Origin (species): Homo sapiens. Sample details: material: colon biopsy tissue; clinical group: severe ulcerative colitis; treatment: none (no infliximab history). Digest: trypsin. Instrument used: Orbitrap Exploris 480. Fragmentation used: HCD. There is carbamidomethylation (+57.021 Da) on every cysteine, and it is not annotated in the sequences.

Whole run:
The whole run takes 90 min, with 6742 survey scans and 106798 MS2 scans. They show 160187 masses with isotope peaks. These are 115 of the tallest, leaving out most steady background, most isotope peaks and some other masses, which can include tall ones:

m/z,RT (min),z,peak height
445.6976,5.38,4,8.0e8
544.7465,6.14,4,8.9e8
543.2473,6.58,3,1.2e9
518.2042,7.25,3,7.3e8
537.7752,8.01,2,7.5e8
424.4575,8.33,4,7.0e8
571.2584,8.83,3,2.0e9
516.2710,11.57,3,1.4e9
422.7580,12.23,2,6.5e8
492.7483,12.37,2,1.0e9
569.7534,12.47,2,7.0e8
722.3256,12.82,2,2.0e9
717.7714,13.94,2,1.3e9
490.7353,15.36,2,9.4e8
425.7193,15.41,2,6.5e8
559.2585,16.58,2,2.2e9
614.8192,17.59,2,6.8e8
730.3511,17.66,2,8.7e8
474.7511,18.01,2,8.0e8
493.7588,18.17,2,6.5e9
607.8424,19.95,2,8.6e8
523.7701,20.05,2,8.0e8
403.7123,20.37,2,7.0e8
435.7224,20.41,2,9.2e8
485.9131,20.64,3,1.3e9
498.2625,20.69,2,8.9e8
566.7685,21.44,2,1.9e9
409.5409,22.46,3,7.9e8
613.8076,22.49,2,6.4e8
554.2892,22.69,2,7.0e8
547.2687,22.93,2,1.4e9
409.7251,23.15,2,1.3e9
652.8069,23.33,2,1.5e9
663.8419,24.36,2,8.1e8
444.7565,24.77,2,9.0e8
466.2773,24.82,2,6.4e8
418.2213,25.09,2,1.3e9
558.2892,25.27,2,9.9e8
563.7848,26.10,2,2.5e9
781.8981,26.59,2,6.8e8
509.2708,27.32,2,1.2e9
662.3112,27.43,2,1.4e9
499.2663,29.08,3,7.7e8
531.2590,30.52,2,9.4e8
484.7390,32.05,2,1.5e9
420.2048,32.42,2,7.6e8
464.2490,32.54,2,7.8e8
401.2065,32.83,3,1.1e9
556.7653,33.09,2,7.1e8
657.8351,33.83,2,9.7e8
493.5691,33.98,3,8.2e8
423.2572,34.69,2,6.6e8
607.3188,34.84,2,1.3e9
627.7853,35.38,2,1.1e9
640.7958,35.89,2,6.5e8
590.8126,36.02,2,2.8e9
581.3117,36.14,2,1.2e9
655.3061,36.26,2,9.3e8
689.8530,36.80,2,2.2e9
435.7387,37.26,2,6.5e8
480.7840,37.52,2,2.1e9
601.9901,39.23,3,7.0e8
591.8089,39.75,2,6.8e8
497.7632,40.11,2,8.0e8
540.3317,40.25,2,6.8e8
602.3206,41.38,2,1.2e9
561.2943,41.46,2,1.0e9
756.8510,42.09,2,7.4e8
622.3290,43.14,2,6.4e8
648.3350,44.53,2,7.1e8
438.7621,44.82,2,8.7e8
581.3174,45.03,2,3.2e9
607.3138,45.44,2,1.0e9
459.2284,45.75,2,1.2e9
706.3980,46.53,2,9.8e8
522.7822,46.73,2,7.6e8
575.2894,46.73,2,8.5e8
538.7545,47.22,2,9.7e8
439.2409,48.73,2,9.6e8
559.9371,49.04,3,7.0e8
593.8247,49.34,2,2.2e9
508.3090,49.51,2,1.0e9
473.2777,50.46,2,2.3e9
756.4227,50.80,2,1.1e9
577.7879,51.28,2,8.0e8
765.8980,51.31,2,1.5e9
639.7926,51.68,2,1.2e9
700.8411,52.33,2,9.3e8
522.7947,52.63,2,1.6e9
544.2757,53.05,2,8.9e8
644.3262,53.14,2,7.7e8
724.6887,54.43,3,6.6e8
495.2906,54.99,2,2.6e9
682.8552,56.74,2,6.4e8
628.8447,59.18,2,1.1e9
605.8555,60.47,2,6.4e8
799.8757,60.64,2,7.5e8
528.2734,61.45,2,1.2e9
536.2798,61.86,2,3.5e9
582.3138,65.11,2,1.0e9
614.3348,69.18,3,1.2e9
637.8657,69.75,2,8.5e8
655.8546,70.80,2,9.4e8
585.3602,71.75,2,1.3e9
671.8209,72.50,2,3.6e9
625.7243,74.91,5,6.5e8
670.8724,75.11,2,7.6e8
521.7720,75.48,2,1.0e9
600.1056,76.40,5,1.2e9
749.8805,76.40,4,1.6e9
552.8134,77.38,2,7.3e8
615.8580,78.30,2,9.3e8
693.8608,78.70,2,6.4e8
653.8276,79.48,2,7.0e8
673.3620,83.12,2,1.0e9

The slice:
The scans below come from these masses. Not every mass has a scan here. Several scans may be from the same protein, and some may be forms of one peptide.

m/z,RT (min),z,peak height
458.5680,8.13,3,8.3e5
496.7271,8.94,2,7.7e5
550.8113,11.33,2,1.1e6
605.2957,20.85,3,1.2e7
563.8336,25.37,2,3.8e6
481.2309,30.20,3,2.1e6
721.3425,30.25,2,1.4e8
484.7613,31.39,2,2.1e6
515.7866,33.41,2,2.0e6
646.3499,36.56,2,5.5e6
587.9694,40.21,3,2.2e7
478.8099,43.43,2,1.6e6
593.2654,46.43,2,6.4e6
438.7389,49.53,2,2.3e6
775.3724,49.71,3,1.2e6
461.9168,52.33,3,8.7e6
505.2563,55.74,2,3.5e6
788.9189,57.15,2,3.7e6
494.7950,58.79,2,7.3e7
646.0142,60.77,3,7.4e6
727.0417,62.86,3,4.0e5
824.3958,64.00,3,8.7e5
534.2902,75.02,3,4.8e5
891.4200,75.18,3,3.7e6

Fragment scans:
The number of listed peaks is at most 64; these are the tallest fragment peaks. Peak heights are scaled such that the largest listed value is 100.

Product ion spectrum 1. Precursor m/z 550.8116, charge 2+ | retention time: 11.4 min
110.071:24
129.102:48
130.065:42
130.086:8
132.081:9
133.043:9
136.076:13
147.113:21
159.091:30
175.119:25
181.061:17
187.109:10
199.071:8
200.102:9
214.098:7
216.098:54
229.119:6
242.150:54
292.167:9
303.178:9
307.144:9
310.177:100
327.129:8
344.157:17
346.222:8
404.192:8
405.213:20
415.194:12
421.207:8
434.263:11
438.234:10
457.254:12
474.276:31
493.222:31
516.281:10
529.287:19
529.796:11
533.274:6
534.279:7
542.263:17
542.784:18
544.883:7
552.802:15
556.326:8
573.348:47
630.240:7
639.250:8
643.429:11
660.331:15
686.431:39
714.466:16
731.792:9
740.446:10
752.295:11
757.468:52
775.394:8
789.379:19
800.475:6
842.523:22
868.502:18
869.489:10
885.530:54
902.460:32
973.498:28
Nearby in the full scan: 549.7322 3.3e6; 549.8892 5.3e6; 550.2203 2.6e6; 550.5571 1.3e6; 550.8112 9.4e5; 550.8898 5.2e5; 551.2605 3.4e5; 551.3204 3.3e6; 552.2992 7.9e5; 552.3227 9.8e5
Matched peaks: 175.119 [y1], 346.222 [y2], 474.276 [y3], 573.348 [y4], 686.431 [y5], 757.468 [y6], 885.530 [y7], 216.098 [b2], 344.157 [b3], 415.194 [b4], 457.254 [y3-NH3], 556.326 [y4-NH3], 740.446 [y6-NH3], 868.502 [y7-NH3], 199.071 [b2-NH3], 327.129 [b3-NH3]
Putative IDs:
1) SQQALVQK(carb)R [strong]
Source protein: ATP synthase peripheral stalk subunit b, mitochondrial (ATP5PB, P24539)

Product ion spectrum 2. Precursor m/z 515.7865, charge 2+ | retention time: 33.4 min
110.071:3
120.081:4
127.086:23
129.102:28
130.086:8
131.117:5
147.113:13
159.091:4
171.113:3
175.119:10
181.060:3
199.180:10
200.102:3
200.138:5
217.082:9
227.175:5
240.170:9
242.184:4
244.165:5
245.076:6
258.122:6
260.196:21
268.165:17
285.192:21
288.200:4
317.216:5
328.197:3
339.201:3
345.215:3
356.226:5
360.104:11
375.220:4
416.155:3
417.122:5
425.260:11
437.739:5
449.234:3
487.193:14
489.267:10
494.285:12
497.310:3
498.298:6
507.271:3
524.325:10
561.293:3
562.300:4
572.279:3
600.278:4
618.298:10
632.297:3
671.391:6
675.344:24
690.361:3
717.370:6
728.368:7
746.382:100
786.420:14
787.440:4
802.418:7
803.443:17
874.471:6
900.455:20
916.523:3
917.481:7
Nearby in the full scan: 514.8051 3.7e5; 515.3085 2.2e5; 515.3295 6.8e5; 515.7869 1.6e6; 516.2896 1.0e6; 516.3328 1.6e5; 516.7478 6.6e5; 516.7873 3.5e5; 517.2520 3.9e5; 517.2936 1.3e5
Matched peaks: 147.113 [y1], 260.196 [y2], 375.220 [y3], 489.267 [y4], 675.344 [y5], 746.382 [y6], 917.481 [y7], 285.192 [b2], 356.226 [b3], 129.102 [y1-H2O], 130.086 [y1-NH3], 242.184 [y2-H2O], 728.368 [y6-H2O], 900.455 [y7-NH3], 268.165 [b2-NH3], 339.201 [b3-NH3], 507.271 [parent-NH3²⁺], 258.122 [internal AW], 416.155 [internal WND], 487.193 [internal AWND], 159.091 [imm. W]
Putative IDs:
1) LK(carb)AWNDIK [strong]
Source protein: Large ribosomal subunit protein uL4 (RPL4, P36578)

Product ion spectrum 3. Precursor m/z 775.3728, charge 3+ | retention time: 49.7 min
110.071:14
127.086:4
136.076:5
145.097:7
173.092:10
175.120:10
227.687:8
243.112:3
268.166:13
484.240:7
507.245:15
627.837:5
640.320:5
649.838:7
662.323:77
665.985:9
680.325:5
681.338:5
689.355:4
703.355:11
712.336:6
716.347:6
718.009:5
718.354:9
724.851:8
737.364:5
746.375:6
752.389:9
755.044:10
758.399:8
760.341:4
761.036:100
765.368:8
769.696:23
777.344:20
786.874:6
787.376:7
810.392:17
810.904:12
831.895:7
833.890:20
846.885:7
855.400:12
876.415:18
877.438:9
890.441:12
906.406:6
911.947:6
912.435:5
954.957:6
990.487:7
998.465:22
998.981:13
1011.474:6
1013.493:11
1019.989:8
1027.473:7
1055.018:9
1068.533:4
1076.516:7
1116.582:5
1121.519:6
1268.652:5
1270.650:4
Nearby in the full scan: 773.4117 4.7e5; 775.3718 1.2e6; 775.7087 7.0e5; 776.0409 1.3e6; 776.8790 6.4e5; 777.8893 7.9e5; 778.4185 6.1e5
Matched peaks: 175.120 [y1], 662.323 [y5], 777.344 [y6], 876.415 [y7], 1013.493 [y8], 507.245 [y8²⁺], 627.837 [y10²⁺], 765.368 [y12²⁺], 833.890 [y13²⁺], 890.441 [y14²⁺], 954.957 [y15²⁺], 998.465 [y16²⁺], 665.985 [y16³⁺], 1055.018 [y17²⁺], 724.851 [b12²⁺], 831.895 [b14²⁺], 640.320 [b6-H2O], 716.347 [b12-NH3²⁺], 769.696 [parent-NH3³⁺], 110.071 [imm. H]
Putative IDs:
1) SQLSELHCDKLHVDPENFR [very strong]
Source protein: Hemoglobin subunit delta (HBD, P02042) (or a close relative)

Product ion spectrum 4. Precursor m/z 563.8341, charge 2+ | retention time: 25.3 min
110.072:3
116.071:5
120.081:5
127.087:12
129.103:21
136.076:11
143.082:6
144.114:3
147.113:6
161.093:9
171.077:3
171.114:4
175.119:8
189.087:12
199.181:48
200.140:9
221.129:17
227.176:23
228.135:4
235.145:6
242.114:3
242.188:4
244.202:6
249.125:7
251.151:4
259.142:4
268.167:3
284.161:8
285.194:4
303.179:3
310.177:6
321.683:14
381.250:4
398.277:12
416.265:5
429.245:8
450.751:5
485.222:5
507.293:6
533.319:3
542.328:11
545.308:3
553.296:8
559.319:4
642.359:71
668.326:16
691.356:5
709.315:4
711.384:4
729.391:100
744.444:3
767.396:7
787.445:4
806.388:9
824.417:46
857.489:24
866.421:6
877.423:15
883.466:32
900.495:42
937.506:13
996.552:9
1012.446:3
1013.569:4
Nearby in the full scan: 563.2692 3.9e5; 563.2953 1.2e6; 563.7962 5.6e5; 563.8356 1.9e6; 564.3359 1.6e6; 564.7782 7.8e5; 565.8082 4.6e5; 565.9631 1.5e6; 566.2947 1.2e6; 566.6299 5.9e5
Matched peaks: 175.119 [y1], 303.179 [y2], 416.265 [y3], 545.308 [y4], 642.359 [y5], 321.683 [y5²⁺], 729.391 [y6], 900.495 [y7], 450.751 [y7²⁺], 1013.569 [y8], 507.293 [y8²⁺], 227.176 [b2], 398.277 [b3], 711.384 [y6-H2O], 883.466 [y7-NH3], 996.552 [y8-NH3], 381.250 [b3-NH3], 199.181 [a2], 259.142 [internal K(carb)S], 285.194 [internal LK(carb)]
Putative IDs:
1) ILK(carb)SPEIQR [strong]
Source protein: Large ribosomal subunit protein uL4 (RPL4, P36578)

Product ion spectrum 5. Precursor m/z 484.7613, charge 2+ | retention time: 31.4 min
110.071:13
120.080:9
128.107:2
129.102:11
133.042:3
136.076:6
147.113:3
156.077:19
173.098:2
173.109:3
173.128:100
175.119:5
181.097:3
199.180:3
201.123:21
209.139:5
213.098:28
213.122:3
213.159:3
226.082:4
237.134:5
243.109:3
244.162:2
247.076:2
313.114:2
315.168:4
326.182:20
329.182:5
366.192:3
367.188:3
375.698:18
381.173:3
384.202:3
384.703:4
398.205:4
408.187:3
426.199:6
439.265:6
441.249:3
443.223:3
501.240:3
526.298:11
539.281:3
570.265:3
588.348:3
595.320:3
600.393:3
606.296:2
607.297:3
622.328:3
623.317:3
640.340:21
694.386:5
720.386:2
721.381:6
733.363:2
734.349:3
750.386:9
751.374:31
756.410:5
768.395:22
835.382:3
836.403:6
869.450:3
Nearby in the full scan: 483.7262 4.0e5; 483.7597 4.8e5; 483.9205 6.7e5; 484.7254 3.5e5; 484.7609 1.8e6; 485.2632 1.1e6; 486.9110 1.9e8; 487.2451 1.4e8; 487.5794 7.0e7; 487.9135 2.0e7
Matched peaks: 156.077 [y1], 213.098 [y2], 326.182 [y3], 439.265 [y4], 526.298 [y5], 640.340 [y6], 768.395 [y7], 384.703 [y7²⁺], 441.249 [y8²⁺], 201.123 [b2], 329.182 [b3], 443.223 [b4], 622.328 [y6-H2O], 623.317 [y6-NH3], 750.386 [y7-H2O], 751.374 [y7-NH3], 375.698 [y7-H2O²⁺], 426.199 [b4-NH3], 173.128 [a2], 243.109 [internal QN], 315.168 [internal NSL], 110.071 [imm. H]
Putative IDs:
1) SIQNSLLGH [very strong]
Source protein: Interferon-stimulated gene 20 kDa protein (ISG20, Q96AZ6)

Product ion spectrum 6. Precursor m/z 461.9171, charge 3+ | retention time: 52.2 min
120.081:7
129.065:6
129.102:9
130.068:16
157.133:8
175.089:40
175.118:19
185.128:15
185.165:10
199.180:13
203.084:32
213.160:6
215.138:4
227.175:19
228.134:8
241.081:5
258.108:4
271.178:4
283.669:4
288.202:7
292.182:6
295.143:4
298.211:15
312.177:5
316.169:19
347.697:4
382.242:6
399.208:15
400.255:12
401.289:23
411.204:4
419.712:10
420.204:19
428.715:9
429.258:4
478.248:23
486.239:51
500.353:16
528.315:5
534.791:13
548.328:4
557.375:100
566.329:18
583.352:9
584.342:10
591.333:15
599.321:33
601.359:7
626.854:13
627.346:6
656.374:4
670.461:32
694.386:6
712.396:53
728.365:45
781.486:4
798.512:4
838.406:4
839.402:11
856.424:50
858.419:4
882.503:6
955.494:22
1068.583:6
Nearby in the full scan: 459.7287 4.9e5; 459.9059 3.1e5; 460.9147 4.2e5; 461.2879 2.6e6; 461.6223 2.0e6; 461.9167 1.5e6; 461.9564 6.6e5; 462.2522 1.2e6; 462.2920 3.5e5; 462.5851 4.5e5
Matched peaks: 175.118 [y1], 312.177 [y2], 399.208 [y3], 486.239 [y4], 599.321 [y5], 728.365 [y6], 856.424 [y7], 428.715 [y7²⁺], 955.494 [y8], 478.248 [y8²⁺], 1068.583 [y9], 534.791 [y9²⁺], 591.333 [y10²⁺], 626.854 [y11²⁺], 203.084 [b2], 316.169 [b3], 528.315 [b5], 656.374 [b6], 838.406 [y7-H2O], 839.402 [y7-NH3], 419.712 [y7-H2O²⁺], 420.204 [y7-NH3²⁺], 175.089 [a2], 157.133 [internal AL-CO], 185.128 [internal AL], 185.165 [internal LV-CO], 199.180 [internal LL-CO], 213.160 [internal LV], 227.175 [internal LL], 228.134 [internal VQ], 258.108 [internal QE], 298.211 [internal ALL]
Putative IDs:
1) MALLVQELSSHR [very strong]
Source protein: Steroid receptor RNA activator 1 (SRA1, Q9HD15)

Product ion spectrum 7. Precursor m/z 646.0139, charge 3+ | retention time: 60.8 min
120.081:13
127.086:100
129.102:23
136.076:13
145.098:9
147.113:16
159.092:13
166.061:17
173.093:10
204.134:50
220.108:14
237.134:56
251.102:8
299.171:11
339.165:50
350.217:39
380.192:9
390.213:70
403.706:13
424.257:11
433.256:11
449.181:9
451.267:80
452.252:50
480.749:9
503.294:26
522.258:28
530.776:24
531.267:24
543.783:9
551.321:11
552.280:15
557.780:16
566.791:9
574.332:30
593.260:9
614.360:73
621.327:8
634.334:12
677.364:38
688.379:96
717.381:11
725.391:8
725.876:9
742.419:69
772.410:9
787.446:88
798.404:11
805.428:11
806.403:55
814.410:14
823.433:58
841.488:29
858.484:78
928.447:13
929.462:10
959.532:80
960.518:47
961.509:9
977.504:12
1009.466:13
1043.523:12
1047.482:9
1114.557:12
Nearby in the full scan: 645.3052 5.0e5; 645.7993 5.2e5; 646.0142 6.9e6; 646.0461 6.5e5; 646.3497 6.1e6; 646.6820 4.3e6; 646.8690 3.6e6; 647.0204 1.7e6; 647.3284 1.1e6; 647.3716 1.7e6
Matched peaks: 147.113 [y1], 204.134 [y2], 390.213 [y3], 503.294 [y4], 574.332 [y5], 688.379 [y6], 787.446 [y7], 858.484 [y8], 959.532 [y9], 237.134 [b2], 350.217 [b3], 451.267 [b4], 677.364 [b6], 806.403 [b7], 403.706 [b7²⁺], 977.504 [b8], 717.381 [b13²⁺], 129.102 [y1-H2O], 433.256 [b4-H2O], 480.749 [b8-NH3²⁺], 530.776 [b9-H2O²⁺], 531.267 [b9-NH3²⁺], 566.791 [b10-NH3²⁺], 145.098 [internal TA-CO], 173.093 [internal TA], 299.171 [internal NAL], 159.092 [imm. W]
Putative IDs:
1) VHLTPEEK(carb)TAVNALWGK [strong]
Source protein: Hemoglobin subunit delta (HBD, P02042) (or a close relative)

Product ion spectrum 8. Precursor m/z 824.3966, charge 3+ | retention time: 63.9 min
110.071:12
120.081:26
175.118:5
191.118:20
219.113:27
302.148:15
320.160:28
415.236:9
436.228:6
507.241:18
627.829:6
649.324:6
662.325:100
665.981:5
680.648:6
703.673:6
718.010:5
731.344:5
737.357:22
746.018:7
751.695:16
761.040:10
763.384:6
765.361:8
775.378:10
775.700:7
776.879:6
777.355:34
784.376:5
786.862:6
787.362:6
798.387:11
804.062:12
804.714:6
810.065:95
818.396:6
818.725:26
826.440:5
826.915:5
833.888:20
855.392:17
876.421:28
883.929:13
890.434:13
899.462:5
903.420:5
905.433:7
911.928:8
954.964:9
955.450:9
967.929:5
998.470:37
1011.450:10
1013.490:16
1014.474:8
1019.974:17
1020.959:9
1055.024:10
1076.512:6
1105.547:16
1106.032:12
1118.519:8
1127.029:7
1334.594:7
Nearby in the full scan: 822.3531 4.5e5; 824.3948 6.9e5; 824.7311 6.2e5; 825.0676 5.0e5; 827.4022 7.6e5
Relative to scan 3, the neutral mass is about 147.07 Da heavier. The peaks in common include that scan's y8²⁺, y10²⁺, y12²⁺, y13²⁺, y14²⁺, y15²⁺, y16²⁺ and y17²⁺. Moved by the same mass, divided by the ion's charge: that scan's b12²⁺ to 798.387 (b13²⁺ here), b14²⁺ to 905.433 (b15²⁺ here).
Matched peaks: 175.118 [y1], 436.228 [y3], 662.325 [y5], 777.355 [y6], 876.421 [y7], 1013.490 [y8], 507.241 [y8²⁺], 627.829 [y10²⁺], 765.361 [y12²⁺], 833.888 [y13²⁺], 890.434 [y14²⁺], 954.964 [y15²⁺], 998.470 [y16²⁺], 1055.024 [y17²⁺], 703.673 [y17³⁺], 775.378 [y19³⁺], 798.387 [b13²⁺], 905.433 [b15²⁺], 818.396 [parent-H2O³⁺], 818.725 [parent-NH3³⁺], 110.071 [imm. H], 120.081 [imm. F]
Putative IDs:
1) FSQLSELHCDKLHVDPENFR [very strong]
Source protein: Hemoglobin subunit delta (HBD, P02042) (or a close relative)

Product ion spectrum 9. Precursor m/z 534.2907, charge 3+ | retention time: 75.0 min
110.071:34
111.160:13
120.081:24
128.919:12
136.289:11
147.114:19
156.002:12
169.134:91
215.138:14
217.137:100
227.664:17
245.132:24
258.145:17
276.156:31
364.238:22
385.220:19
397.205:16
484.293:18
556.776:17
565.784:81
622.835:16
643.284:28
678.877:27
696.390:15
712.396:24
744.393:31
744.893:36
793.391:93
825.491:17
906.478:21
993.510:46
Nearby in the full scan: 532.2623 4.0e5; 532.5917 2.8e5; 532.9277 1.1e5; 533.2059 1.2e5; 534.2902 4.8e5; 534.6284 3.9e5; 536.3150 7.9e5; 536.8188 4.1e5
Matched peaks: 147.114 [y1], 276.156 [y2], 793.391 [y6], 397.205 [y6²⁺], 906.478 [y7], 993.510 [y8], 565.784 [y9²⁺], 678.877 [y11²⁺], 744.393 [y12²⁺], 245.132 [b2], 258.145 [y2-H2O], 556.776 [y9-H2O²⁺], 217.137 [a2], 364.238 [internal LLH], 110.071 [imm. H], 120.081 [imm. F], 744.893 [y12²⁺ isotope]
Putative IDs:
1) LMLLHSLPCFIEK [very strong]
Source protein: Ferry endosomal RAB5 effector complex subunit 3 (FERRY3, Q9NQ89)

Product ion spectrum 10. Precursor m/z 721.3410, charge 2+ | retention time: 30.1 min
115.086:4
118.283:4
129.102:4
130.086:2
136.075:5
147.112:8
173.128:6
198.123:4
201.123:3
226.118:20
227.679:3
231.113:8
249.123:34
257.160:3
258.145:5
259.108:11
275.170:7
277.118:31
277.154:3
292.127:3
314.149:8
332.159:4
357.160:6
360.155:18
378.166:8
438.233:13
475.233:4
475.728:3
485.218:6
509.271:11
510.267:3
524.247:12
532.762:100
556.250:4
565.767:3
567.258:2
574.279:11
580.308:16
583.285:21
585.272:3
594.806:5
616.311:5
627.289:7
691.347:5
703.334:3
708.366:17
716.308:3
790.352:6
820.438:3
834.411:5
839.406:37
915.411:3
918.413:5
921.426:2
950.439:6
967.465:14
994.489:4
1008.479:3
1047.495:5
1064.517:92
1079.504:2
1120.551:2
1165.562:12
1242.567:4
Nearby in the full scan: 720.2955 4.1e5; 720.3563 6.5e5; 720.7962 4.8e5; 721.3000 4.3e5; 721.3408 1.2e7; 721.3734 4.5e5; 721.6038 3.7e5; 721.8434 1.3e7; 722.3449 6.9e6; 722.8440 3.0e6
Matched peaks: 147.112 [y1], 275.170 [y2], 438.233 [y3], 509.271 [y4], 580.308 [y5], 708.366 [y6], 839.406 [y7], 967.465 [y8], 1064.517 [y9], 532.762 [y9²⁺], 1165.562 [y10], 583.285 [y10²⁺], 277.118 [b2], 378.166 [b3], 129.102 [y1-H2O], 130.086 [y1-NH3], 257.160 [y2-H2O], 258.145 [y2-NH3], 950.439 [y8-NH3], 1047.495 [y9-NH3], 524.247 [y9-NH3²⁺], 574.279 [y10-H2O²⁺], 259.108 [b2-H2O], 360.155 [b3-H2O], 716.308 [b6-H2O], 249.123 [a2], 198.123 [internal PQ-CO], 226.118 [internal PQ], 292.127 [internal YQ], 357.160 [internal PQM], 485.218 [internal PQMQ], 556.250 [internal PQMQA], 627.289 [internal PQMQAA], 136.075 [imm. Y]
Putative IDs:
1) EFTPQMQAAYQK [very strong]
Source protein: Hemoglobin subunit delta (HBD, P02042) (or a close relative)

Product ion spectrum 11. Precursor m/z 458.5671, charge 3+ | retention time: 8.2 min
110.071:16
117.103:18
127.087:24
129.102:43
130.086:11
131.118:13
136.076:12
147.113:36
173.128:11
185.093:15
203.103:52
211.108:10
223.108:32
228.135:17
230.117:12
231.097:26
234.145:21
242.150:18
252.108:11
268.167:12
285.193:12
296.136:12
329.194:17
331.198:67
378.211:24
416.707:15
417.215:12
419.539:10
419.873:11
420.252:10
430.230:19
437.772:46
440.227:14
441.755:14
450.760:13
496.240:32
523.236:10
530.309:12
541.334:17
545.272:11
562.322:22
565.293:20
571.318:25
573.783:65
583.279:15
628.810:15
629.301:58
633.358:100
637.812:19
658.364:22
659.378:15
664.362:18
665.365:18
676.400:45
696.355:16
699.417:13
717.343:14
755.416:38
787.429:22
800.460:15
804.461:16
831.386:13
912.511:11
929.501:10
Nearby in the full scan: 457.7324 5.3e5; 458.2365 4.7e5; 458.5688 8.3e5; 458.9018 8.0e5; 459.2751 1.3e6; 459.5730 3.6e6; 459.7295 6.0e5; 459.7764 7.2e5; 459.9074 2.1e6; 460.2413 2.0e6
Matched peaks: 147.113 [y1], 430.230 [y4], 699.417 [y6], 800.460 [y7], 929.501 [y8], 545.272 [y9²⁺], 573.783 [y10²⁺], 637.812 [y11²⁺], 228.135 [b2], 129.102 [y1-H2O], 130.086 [y1-NH3], 628.810 [y11-H2O²⁺], 629.301 [y11-NH3²⁺], 211.108 [b2-NH3], 440.227 [internal RPGE]
Putative IDs:
1) VQGCETLRPGEK [very strong]
Source protein: Semaphorin-4A (SEMA4A, Q9H3S1)

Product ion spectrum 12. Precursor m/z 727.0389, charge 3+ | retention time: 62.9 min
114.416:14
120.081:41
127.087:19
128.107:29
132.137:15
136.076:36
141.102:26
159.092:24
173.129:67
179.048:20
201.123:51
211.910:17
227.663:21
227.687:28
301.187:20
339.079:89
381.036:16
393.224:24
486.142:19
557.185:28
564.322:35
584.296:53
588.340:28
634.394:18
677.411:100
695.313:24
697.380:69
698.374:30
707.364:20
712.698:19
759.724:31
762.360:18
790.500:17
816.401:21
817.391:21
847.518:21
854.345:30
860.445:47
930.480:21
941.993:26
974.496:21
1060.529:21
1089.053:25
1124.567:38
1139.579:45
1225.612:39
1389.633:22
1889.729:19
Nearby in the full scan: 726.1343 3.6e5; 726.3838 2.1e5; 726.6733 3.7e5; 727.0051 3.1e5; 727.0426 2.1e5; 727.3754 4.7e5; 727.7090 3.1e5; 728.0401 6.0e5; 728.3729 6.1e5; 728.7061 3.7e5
Matched peaks: 393.224 [y3], 564.322 [y4], 677.411 [y5], 790.500 [y6], 847.518 [y7], 584.296 [b5], 697.380 [b6], 860.445 [b7], 974.496 [b8], 1389.633 [b12], 695.313 [b12²⁺], 120.081 [imm. F], 136.076 [imm. Y]
Putative IDs:
1) RGPCIIYNEDNGIIK(carb)AFR [strong]
Source protein: Large ribosomal subunit protein uL4 (RPL4, P36578)

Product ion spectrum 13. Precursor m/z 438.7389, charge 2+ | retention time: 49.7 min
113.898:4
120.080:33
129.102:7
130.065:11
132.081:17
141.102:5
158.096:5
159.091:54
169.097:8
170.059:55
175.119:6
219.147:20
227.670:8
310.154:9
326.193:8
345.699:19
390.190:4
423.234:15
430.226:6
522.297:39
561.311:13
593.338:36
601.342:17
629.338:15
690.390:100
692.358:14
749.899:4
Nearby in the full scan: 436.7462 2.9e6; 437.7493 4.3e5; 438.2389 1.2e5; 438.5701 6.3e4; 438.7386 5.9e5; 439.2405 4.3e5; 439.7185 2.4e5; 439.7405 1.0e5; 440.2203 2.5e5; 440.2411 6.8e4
Matched peaks: 175.119 [y1], 423.234 [y3], 522.297 [y4], 593.338 [y5], 690.390 [y6], 345.699 [y6²⁺], 430.226 [parent-NH3²⁺], 141.102 [internal PA-CO], 169.097 [internal PA], 120.080 [imm. F], 159.091 [imm. W]
Putative IDs:
1) WPAVFTR [very strong]
Source protein: Hepatocyte growth factor-like protein (MST1, P26927) (or a close relative)

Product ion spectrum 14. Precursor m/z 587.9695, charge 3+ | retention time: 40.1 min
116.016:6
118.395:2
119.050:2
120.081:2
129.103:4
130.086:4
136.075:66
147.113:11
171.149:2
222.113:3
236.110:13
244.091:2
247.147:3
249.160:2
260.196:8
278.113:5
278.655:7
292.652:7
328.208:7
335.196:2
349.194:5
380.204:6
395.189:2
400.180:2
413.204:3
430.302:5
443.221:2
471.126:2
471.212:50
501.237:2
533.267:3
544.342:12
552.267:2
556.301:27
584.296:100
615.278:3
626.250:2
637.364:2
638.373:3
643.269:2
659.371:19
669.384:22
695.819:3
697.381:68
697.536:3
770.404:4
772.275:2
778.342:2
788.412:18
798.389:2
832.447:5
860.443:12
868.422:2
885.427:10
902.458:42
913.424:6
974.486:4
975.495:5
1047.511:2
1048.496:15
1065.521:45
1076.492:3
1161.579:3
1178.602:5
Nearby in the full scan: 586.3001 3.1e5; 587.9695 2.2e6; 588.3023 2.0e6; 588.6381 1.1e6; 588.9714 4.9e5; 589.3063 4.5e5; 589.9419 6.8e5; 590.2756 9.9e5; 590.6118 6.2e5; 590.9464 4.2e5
Compared with scan 12, this peptide measures about 417.21 Da lighter. Shared peaks include scan 12's b5, b6, b7 and b8. Moved by the same mass: scan 12's y4 to 147.113 (y1 here), y5 to 260.196 (y2 here), y7 to 430.302 (y4 here).
Matched peaks: 147.113 [y1], 260.196 [y2], 430.302 [y4], 544.342 [y5], 659.371 [y6], 788.412 [y7], 902.458 [y8], 1065.521 [y9], 533.267 [y9²⁺], 1178.602 [y10], 471.212 [b4], 236.110 [b4²⁺], 584.296 [b5], 292.652 [b5²⁺], 697.381 [b6], 349.194 [b6²⁺], 860.443 [b7], 974.486 [b8], 552.267 [b9²⁺], 129.103 [y1-H2O], 130.086 [y1-NH3], 770.404 [y7-H2O], 885.427 [y8-NH3], 443.221 [y8-NH3²⁺], 1047.511 [y9-H2O], 1048.496 [y9-NH3], 1161.579 [y10-NH3], 556.301 [a5], 669.384 [a6], 832.447 [a7], 244.091 [internal NE], 278.113 [internal YN], 400.180 [internal DNGI], 136.075 [imm. Y], 975.495 [b8 isotope]
Putative IDs:
1) RGPCIIYNEDNGIIK [very strong]
Source protein: Large ribosomal subunit protein uL4 (RPL4, P36578)

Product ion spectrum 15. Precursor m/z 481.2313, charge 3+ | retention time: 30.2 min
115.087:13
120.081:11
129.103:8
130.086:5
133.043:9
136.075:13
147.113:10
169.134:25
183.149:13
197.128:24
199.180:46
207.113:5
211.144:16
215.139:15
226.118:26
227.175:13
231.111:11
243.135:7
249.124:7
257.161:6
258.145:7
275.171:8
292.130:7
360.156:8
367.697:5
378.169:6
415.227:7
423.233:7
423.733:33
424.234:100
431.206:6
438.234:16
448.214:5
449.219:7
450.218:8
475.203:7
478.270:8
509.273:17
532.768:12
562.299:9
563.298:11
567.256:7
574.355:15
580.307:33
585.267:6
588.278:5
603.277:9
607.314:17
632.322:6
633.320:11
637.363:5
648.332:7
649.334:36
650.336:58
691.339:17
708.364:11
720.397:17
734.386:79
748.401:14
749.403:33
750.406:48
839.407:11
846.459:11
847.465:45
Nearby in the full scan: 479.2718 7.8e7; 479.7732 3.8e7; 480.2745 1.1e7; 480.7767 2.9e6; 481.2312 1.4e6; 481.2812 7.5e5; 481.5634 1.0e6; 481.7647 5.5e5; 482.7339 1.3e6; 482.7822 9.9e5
Same neutral mass as scan 10, at another charge and at about the same time. The peaks in common include that scan's y1, y2, y3, y4, y5, y6, y7 and y9²⁺.
Matched peaks: 147.113 [y1], 275.171 [y2], 438.234 [y3], 509.273 [y4], 580.307 [y5], 708.364 [y6], 839.407 [y7], 532.768 [y9²⁺], 378.169 [b3], 603.277 [b5], 129.103 [y1-H2O], 130.086 [y1-NH3], 257.161 [y2-H2O], 258.145 [y2-NH3], 691.339 [y6-NH3], 360.156 [b3-H2O], 585.267 [b5-H2O], 249.124 [a2], 120.081 [imm. F], 136.075 [imm. Y]
Putative IDs:
1) EFTPQMQAAYQK [very strong]
Source protein: Hemoglobin subunit delta (HBD, P02042) (or a close relative)

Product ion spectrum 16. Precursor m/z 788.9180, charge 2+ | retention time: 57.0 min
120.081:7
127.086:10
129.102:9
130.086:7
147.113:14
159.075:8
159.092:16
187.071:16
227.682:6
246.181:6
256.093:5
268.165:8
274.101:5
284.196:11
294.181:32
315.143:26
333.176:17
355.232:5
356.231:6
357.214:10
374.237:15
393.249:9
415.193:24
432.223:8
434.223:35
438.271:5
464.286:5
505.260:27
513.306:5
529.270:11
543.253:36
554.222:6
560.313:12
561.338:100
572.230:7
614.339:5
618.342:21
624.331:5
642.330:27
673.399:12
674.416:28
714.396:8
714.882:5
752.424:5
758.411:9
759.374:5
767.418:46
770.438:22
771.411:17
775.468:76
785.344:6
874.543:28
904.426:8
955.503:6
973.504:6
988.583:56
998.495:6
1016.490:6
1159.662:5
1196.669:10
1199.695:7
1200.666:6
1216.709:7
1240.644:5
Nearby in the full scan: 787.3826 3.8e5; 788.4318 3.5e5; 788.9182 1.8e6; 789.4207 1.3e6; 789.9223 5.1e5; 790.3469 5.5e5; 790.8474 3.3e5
Matched peaks: 147.113 [y1], 294.181 [y2], 393.249 [y3], 464.286 [y4], 561.338 [y5], 674.416 [y6], 775.468 [y7], 874.543 [y8], 988.583 [y9], 1216.709 [y11], 187.071 [b2], 274.101 [b3], 1016.490 [b10], 642.330 [b13²⁺], 129.102 [y1-H2O], 130.086 [y1-NH3], 256.093 [b3-H2O], 572.230 [b6-NH3], 785.344 [b8-NH3], 998.495 [b10-H2O], 159.075 [a2], 268.165 [internal PAV], 120.081 [imm. F]
Putative IDs:
1) GESSGK(carb)NVTLPAVFK [strong]
Source protein: Large ribosomal subunit protein uL4 (RPL4, P36578)

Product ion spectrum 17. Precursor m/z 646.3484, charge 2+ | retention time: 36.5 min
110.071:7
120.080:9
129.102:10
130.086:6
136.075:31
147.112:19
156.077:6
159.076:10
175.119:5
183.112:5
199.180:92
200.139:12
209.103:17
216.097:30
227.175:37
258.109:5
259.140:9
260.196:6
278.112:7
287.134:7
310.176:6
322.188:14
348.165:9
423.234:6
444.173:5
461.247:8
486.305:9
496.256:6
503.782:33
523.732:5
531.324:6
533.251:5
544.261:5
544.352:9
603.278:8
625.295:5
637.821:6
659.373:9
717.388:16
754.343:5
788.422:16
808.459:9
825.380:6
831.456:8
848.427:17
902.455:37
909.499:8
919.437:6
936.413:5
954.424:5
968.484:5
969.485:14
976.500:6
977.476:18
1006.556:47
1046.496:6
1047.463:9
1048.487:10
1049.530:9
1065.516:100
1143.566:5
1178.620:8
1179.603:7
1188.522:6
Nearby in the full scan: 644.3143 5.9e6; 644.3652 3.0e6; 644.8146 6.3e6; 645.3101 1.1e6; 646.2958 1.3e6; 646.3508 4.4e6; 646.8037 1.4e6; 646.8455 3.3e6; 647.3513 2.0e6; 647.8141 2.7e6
Relative to scan 14, this peptide measures about 470.20 Da lighter. Shared peaks include that scan's y1, y2, y5, y6, y7, y8, y9 and y10. Shifted by that mass: that scan's b6 to 227.175 (b2 here).
Matched peaks: 147.112 [y1], 260.196 [y2], 544.352 [y5], 659.373 [y6], 788.422 [y7], 902.455 [y8], 1065.516 [y9], 1178.620 [y10], 227.175 [b2], 129.102 [y1-H2O], 130.086 [y1-NH3], 1048.487 [y9-NH3], 199.180 [a2], 278.112 [internal YN], 136.075 [imm. Y]
Putative IDs:
1) IIYNEDNGIIK [very strong]
Source protein: Large ribosomal subunit protein uL4 (RPL4, P36578)

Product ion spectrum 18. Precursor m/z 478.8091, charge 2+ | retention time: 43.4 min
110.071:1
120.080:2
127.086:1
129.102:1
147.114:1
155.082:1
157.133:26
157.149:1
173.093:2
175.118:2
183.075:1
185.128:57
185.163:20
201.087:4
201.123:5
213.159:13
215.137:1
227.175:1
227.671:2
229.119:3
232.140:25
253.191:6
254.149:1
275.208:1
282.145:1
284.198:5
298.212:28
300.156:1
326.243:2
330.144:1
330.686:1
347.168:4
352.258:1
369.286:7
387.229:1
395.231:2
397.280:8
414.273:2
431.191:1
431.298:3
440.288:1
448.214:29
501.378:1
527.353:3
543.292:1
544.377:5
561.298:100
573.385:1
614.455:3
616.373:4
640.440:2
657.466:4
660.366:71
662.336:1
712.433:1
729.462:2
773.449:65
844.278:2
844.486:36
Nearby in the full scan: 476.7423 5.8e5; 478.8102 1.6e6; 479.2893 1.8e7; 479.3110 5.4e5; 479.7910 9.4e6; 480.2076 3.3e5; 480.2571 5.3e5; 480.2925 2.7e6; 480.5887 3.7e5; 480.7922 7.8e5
Matched peaks: 147.114 [y1], 431.298 [y3], 544.377 [y4], 657.466 [y5], 201.087 [b2], 300.156 [b3], 129.102 [y1-H2O], 414.273 [y3-NH3], 527.353 [y4-NH3], 640.440 [y5-NH3], 183.075 [b2-H2O], 282.145 [b3-H2O], 395.231 [b4-H2O], 173.093 [a2]
Putative IDs:
1) EAVLLLK(carb)K [very weak]
Source protein: Large ribosomal subunit protein uL4 (RPL4, P36578), if the peptide is right

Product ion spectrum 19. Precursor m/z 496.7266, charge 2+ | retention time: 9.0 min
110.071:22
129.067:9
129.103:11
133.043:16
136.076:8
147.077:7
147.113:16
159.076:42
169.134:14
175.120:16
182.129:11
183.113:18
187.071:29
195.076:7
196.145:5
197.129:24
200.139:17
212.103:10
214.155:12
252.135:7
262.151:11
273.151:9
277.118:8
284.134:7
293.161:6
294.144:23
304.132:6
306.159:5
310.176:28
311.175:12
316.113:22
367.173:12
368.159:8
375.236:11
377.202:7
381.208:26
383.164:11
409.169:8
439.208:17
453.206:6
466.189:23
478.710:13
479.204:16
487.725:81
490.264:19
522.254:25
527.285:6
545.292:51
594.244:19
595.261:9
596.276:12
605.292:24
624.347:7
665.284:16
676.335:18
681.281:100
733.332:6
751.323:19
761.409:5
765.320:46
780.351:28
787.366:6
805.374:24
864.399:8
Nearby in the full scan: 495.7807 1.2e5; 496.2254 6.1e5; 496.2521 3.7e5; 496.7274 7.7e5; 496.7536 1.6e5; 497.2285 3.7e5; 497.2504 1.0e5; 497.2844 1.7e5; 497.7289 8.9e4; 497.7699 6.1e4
Matched peaks: 175.120 [y1], 262.151 [y2], 375.236 [y3], 490.264 [y4], 605.292 [y5], 765.320 [y6], 383.164 [y6²⁺], 864.399 [y7], 294.144 [y5-H2O²⁺], 200.139 [a2], 487.725 [parent-H2O²⁺], 133.043 [imm. C(cam)]
Putative IDs:
1) QVCDDISR [very strong]
Source protein: Steroid receptor RNA activator 1 (SRA1, Q9HD15)

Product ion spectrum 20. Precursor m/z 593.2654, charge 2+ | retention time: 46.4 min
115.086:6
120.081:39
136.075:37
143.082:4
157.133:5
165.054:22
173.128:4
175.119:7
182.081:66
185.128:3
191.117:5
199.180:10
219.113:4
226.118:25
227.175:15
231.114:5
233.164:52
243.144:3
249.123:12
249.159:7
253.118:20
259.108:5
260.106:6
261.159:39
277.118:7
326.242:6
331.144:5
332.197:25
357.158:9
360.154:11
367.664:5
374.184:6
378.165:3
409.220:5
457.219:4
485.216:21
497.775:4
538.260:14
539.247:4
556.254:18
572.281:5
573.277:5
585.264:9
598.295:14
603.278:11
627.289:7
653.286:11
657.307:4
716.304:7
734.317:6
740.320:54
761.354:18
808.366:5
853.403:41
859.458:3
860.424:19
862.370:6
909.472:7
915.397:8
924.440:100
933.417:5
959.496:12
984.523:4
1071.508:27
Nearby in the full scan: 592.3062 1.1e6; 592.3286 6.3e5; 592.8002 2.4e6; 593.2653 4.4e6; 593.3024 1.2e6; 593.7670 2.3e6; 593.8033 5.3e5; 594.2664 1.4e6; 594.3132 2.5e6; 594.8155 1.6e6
Compared with scan 10, the neutral mass is about 256.15 Da lighter. Shared peaks include scan 10's b2 and b3. Moved by the same mass: scan 10's y3 to 182.081 (y1 here), y4 to 253.118 (y2 here), y9 to 808.366 (y7 here).
Matched peaks: 182.081 [y1], 253.118 [y2], 808.366 [y7], 277.118 [b2], 378.165 [b3], 603.278 [b5], 734.317 [b6], 862.370 [b7], 933.417 [b8], 259.108 [b2-H2O], 360.154 [b3-H2O], 585.264 [b5-H2O], 716.304 [b6-H2O], 915.397 [b8-H2O], 249.123 [a2], 331.144 [internal MQA], 357.158 [internal PQM], 485.216 [internal PQMQ], 556.254 [internal PQMQA], 627.289 [internal PQMQAA], 120.081 [imm. F], 136.075 [imm. Y]
Putative IDs:
1) EFTPQMQAAY [very strong]
Source protein: Hemoglobin subunit delta (HBD, P02042) (or a close relative)

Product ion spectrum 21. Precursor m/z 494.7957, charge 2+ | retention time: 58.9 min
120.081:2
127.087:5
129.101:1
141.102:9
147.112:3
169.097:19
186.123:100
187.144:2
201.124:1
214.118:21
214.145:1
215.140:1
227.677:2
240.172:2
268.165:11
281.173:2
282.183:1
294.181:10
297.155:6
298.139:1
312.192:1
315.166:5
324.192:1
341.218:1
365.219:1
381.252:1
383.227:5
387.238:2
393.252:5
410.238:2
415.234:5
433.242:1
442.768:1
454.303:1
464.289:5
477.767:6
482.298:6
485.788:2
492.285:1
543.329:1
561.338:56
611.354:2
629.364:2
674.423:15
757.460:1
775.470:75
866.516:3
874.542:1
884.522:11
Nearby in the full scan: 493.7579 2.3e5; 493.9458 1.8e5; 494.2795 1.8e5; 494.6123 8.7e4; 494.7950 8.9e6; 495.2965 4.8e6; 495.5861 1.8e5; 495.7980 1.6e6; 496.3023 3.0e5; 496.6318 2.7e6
Compared with scan 16, the neutral mass is about 588.24 Da lighter. Recurring here: that scan's y1, y2, y3, y4, y5, y6, y7 and y8.
Matched peaks: 147.112 [y1], 294.181 [y2], 393.252 [y3], 464.289 [y4], 561.338 [y5], 281.173 [y5²⁺], 674.423 [y6], 775.470 [y7], 874.542 [y8], 214.118 [b2], 315.166 [b3], 129.101 [y1-H2O], 757.460 [y7-H2O], 297.155 [b3-H2O], 298.139 [b3-NH3], 410.238 [b4-H2O], 186.123 [a2], 485.788 [parent-H2O²⁺], 141.102 [internal PA-CO], 169.097 [internal PA], 187.144 [internal TL-CO], 201.124 [internal VT], 215.140 [internal TL], 268.165 [internal PAV], 282.183 [internal LPA], 312.192 [internal TLP], 381.252 [internal LPAV], 383.227 [internal TLPA], 415.234 [internal PAVF], 120.081 [imm. F]
Putative IDs:
1) NVTLPAVFK [very strong]
Source protein: Large ribosomal subunit protein uL4 (RPL4, P36578)

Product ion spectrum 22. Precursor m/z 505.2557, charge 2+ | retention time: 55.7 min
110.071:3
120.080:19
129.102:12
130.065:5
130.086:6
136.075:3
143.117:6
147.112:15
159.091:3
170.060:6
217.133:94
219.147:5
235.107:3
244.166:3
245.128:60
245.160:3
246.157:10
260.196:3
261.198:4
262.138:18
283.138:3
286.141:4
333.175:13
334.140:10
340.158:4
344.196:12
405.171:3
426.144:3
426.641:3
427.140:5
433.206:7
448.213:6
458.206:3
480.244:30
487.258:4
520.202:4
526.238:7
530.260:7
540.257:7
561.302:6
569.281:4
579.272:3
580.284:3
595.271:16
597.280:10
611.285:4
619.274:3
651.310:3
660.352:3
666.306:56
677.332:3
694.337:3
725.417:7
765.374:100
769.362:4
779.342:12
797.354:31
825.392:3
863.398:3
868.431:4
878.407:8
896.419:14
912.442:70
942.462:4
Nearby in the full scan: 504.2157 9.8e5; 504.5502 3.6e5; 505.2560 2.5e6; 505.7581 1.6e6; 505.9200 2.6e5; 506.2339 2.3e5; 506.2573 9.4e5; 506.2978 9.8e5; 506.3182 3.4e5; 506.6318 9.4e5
Matched peaks: 147.112 [y1], 262.138 [y2], 333.175 [y3], 480.244 [y4], 595.271 [y5], 666.306 [y6], 765.374 [y7], 912.442 [y8], 245.128 [b2], 344.196 [b3], 530.260 [b5], 677.332 [b6], 863.398 [b8], 129.102 [y1-H2O], 130.086 [y1-NH3], 448.213 [y8-NH3²⁺], 217.133 [a2], 286.141 [internal VAD], 334.140 [internal ADF], 433.206 [internal FVAD], 120.080 [imm. F]
Putative IDs:
1) PFVADFADK [very strong]
Source protein: ATP synthase peripheral stalk subunit b, mitochondrial (ATP5PB, P24539)

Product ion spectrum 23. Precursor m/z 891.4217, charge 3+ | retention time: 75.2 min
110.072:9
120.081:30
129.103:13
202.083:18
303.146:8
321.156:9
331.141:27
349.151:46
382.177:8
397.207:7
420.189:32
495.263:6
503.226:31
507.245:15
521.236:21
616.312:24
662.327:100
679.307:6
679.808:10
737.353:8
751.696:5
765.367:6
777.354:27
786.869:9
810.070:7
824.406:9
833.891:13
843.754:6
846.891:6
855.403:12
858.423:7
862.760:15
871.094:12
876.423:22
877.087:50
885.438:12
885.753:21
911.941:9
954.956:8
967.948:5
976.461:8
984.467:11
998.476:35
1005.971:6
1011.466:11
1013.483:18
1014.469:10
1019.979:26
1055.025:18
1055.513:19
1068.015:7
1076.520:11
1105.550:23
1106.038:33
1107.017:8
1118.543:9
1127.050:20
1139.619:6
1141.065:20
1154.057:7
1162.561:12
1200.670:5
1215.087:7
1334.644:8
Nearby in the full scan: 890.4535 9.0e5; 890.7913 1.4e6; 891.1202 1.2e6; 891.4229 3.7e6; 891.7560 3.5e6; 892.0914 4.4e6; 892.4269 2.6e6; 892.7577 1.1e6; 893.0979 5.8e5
Matched peaks: 662.327 [y5], 777.354 [y6], 876.423 [y7], 1013.483 [y8], 507.245 [y8²⁺], 765.367 [y12²⁺], 833.891 [y13²⁺], 954.956 [y15²⁺], 998.476 [y16²⁺], 1055.025 [y17²⁺], 1162.561 [y19²⁺], 202.083 [b2], 349.151 [b3], 1005.971 [b17²⁺], 1154.057 [y19-NH3²⁺], 331.141 [b3-H2O], 321.156 [a3], 885.753 [parent-NH3³⁺], 110.072 [imm. H], 120.081 [imm. F]
Putative IDs:
1) (carb)-GTFSQLSELHCDKLHVDPENFR [very weak]
2) GTFSQLSELHCDK(carb)LHVDPENFR [very weak]
Localization is not certain.
Source protein: Hemoglobin subunit delta (HBD, P02042) (or a close relative), if the peptide is right

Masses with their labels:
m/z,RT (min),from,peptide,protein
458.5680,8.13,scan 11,VQGCETLRPGEK,SEMA4A
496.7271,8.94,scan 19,QVCDDISR,SRA1
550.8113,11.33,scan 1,SQQALVQK(carb)R,ATP5PB
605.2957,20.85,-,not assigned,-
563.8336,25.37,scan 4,ILK(carb)SPEIQR,RPL4
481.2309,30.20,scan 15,EFTPQMQAAYQK,HBD (or a close relative)
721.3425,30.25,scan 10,EFTPQMQAAYQK,HBD (or a close relative)
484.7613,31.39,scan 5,SIQNSLLGH,ISG20
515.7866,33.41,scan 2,LK(carb)AWNDIK,RPL4
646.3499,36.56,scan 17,IIYNEDNGIIK,RPL4
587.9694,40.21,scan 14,RGPCIIYNEDNGIIK,RPL4
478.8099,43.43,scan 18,EAVLLLK(carb)K (only a guess),"RPL4, if the peptide is right"
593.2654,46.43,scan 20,EFTPQMQAAY,HBD (or a close relative)
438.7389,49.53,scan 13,WPAVFTR,MST1 (or a close relative)
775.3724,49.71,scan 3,SQLSELHCDKLHVDPENFR,HBD (or a close relative)
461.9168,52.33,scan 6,MALLVQELSSHR,SRA1
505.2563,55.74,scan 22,PFVADFADK,ATP5PB
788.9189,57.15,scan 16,GESSGK(carb)NVTLPAVFK,RPL4
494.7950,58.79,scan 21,NVTLPAVFK,RPL4
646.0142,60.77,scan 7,VHLTPEEK(carb)TAVNALWGK,HBD (or a close relative)
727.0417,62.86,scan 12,RGPCIIYNEDNGIIK(carb)AFR,RPL4
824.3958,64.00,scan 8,FSQLSELHCDKLHVDPENFR,HBD (or a close relative)
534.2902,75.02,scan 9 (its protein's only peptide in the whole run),LMLLHSLPCFIEK,FERRY3 (rests on one peptide)
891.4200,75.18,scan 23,(carb)-GTFSQLSELHCDKLHVDPENFR (only a guess),"HBD (or a close relative), if the peptide is right"

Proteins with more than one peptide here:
- Scans 1 and 22: 2 peptides of ATP synthase peripheral stalk subunit b, mitochondrial (ATP5PB, P24539). These scans cover residues 118-126 and 155-163 of its 256 residues.
- Scans 2, 4, 12, 14, 16, 17 and 21: 7 peptides of Large ribosomal subunit protein uL4 (RPL4, P36578). These scans cover residues 15-29, 174-181, 205-222 and 292-300 of its 427 residues. Scan 18 may belong here too.
- Scans 3, 7, 8, 10, 15 and 20: 5 peptides of Hemoglobin subunit delta (HBD, P02042). These scans cover residues 2-18, 86-105 and 122-133 of its 147 residues. Scan 23 may belong here too.
- Scans 6 and 19: 2 peptides of Steroid receptor RNA activator 1 (SRA1, Q9HD15). These scans cover residues 120-127 and 149-160 of its 224 residues.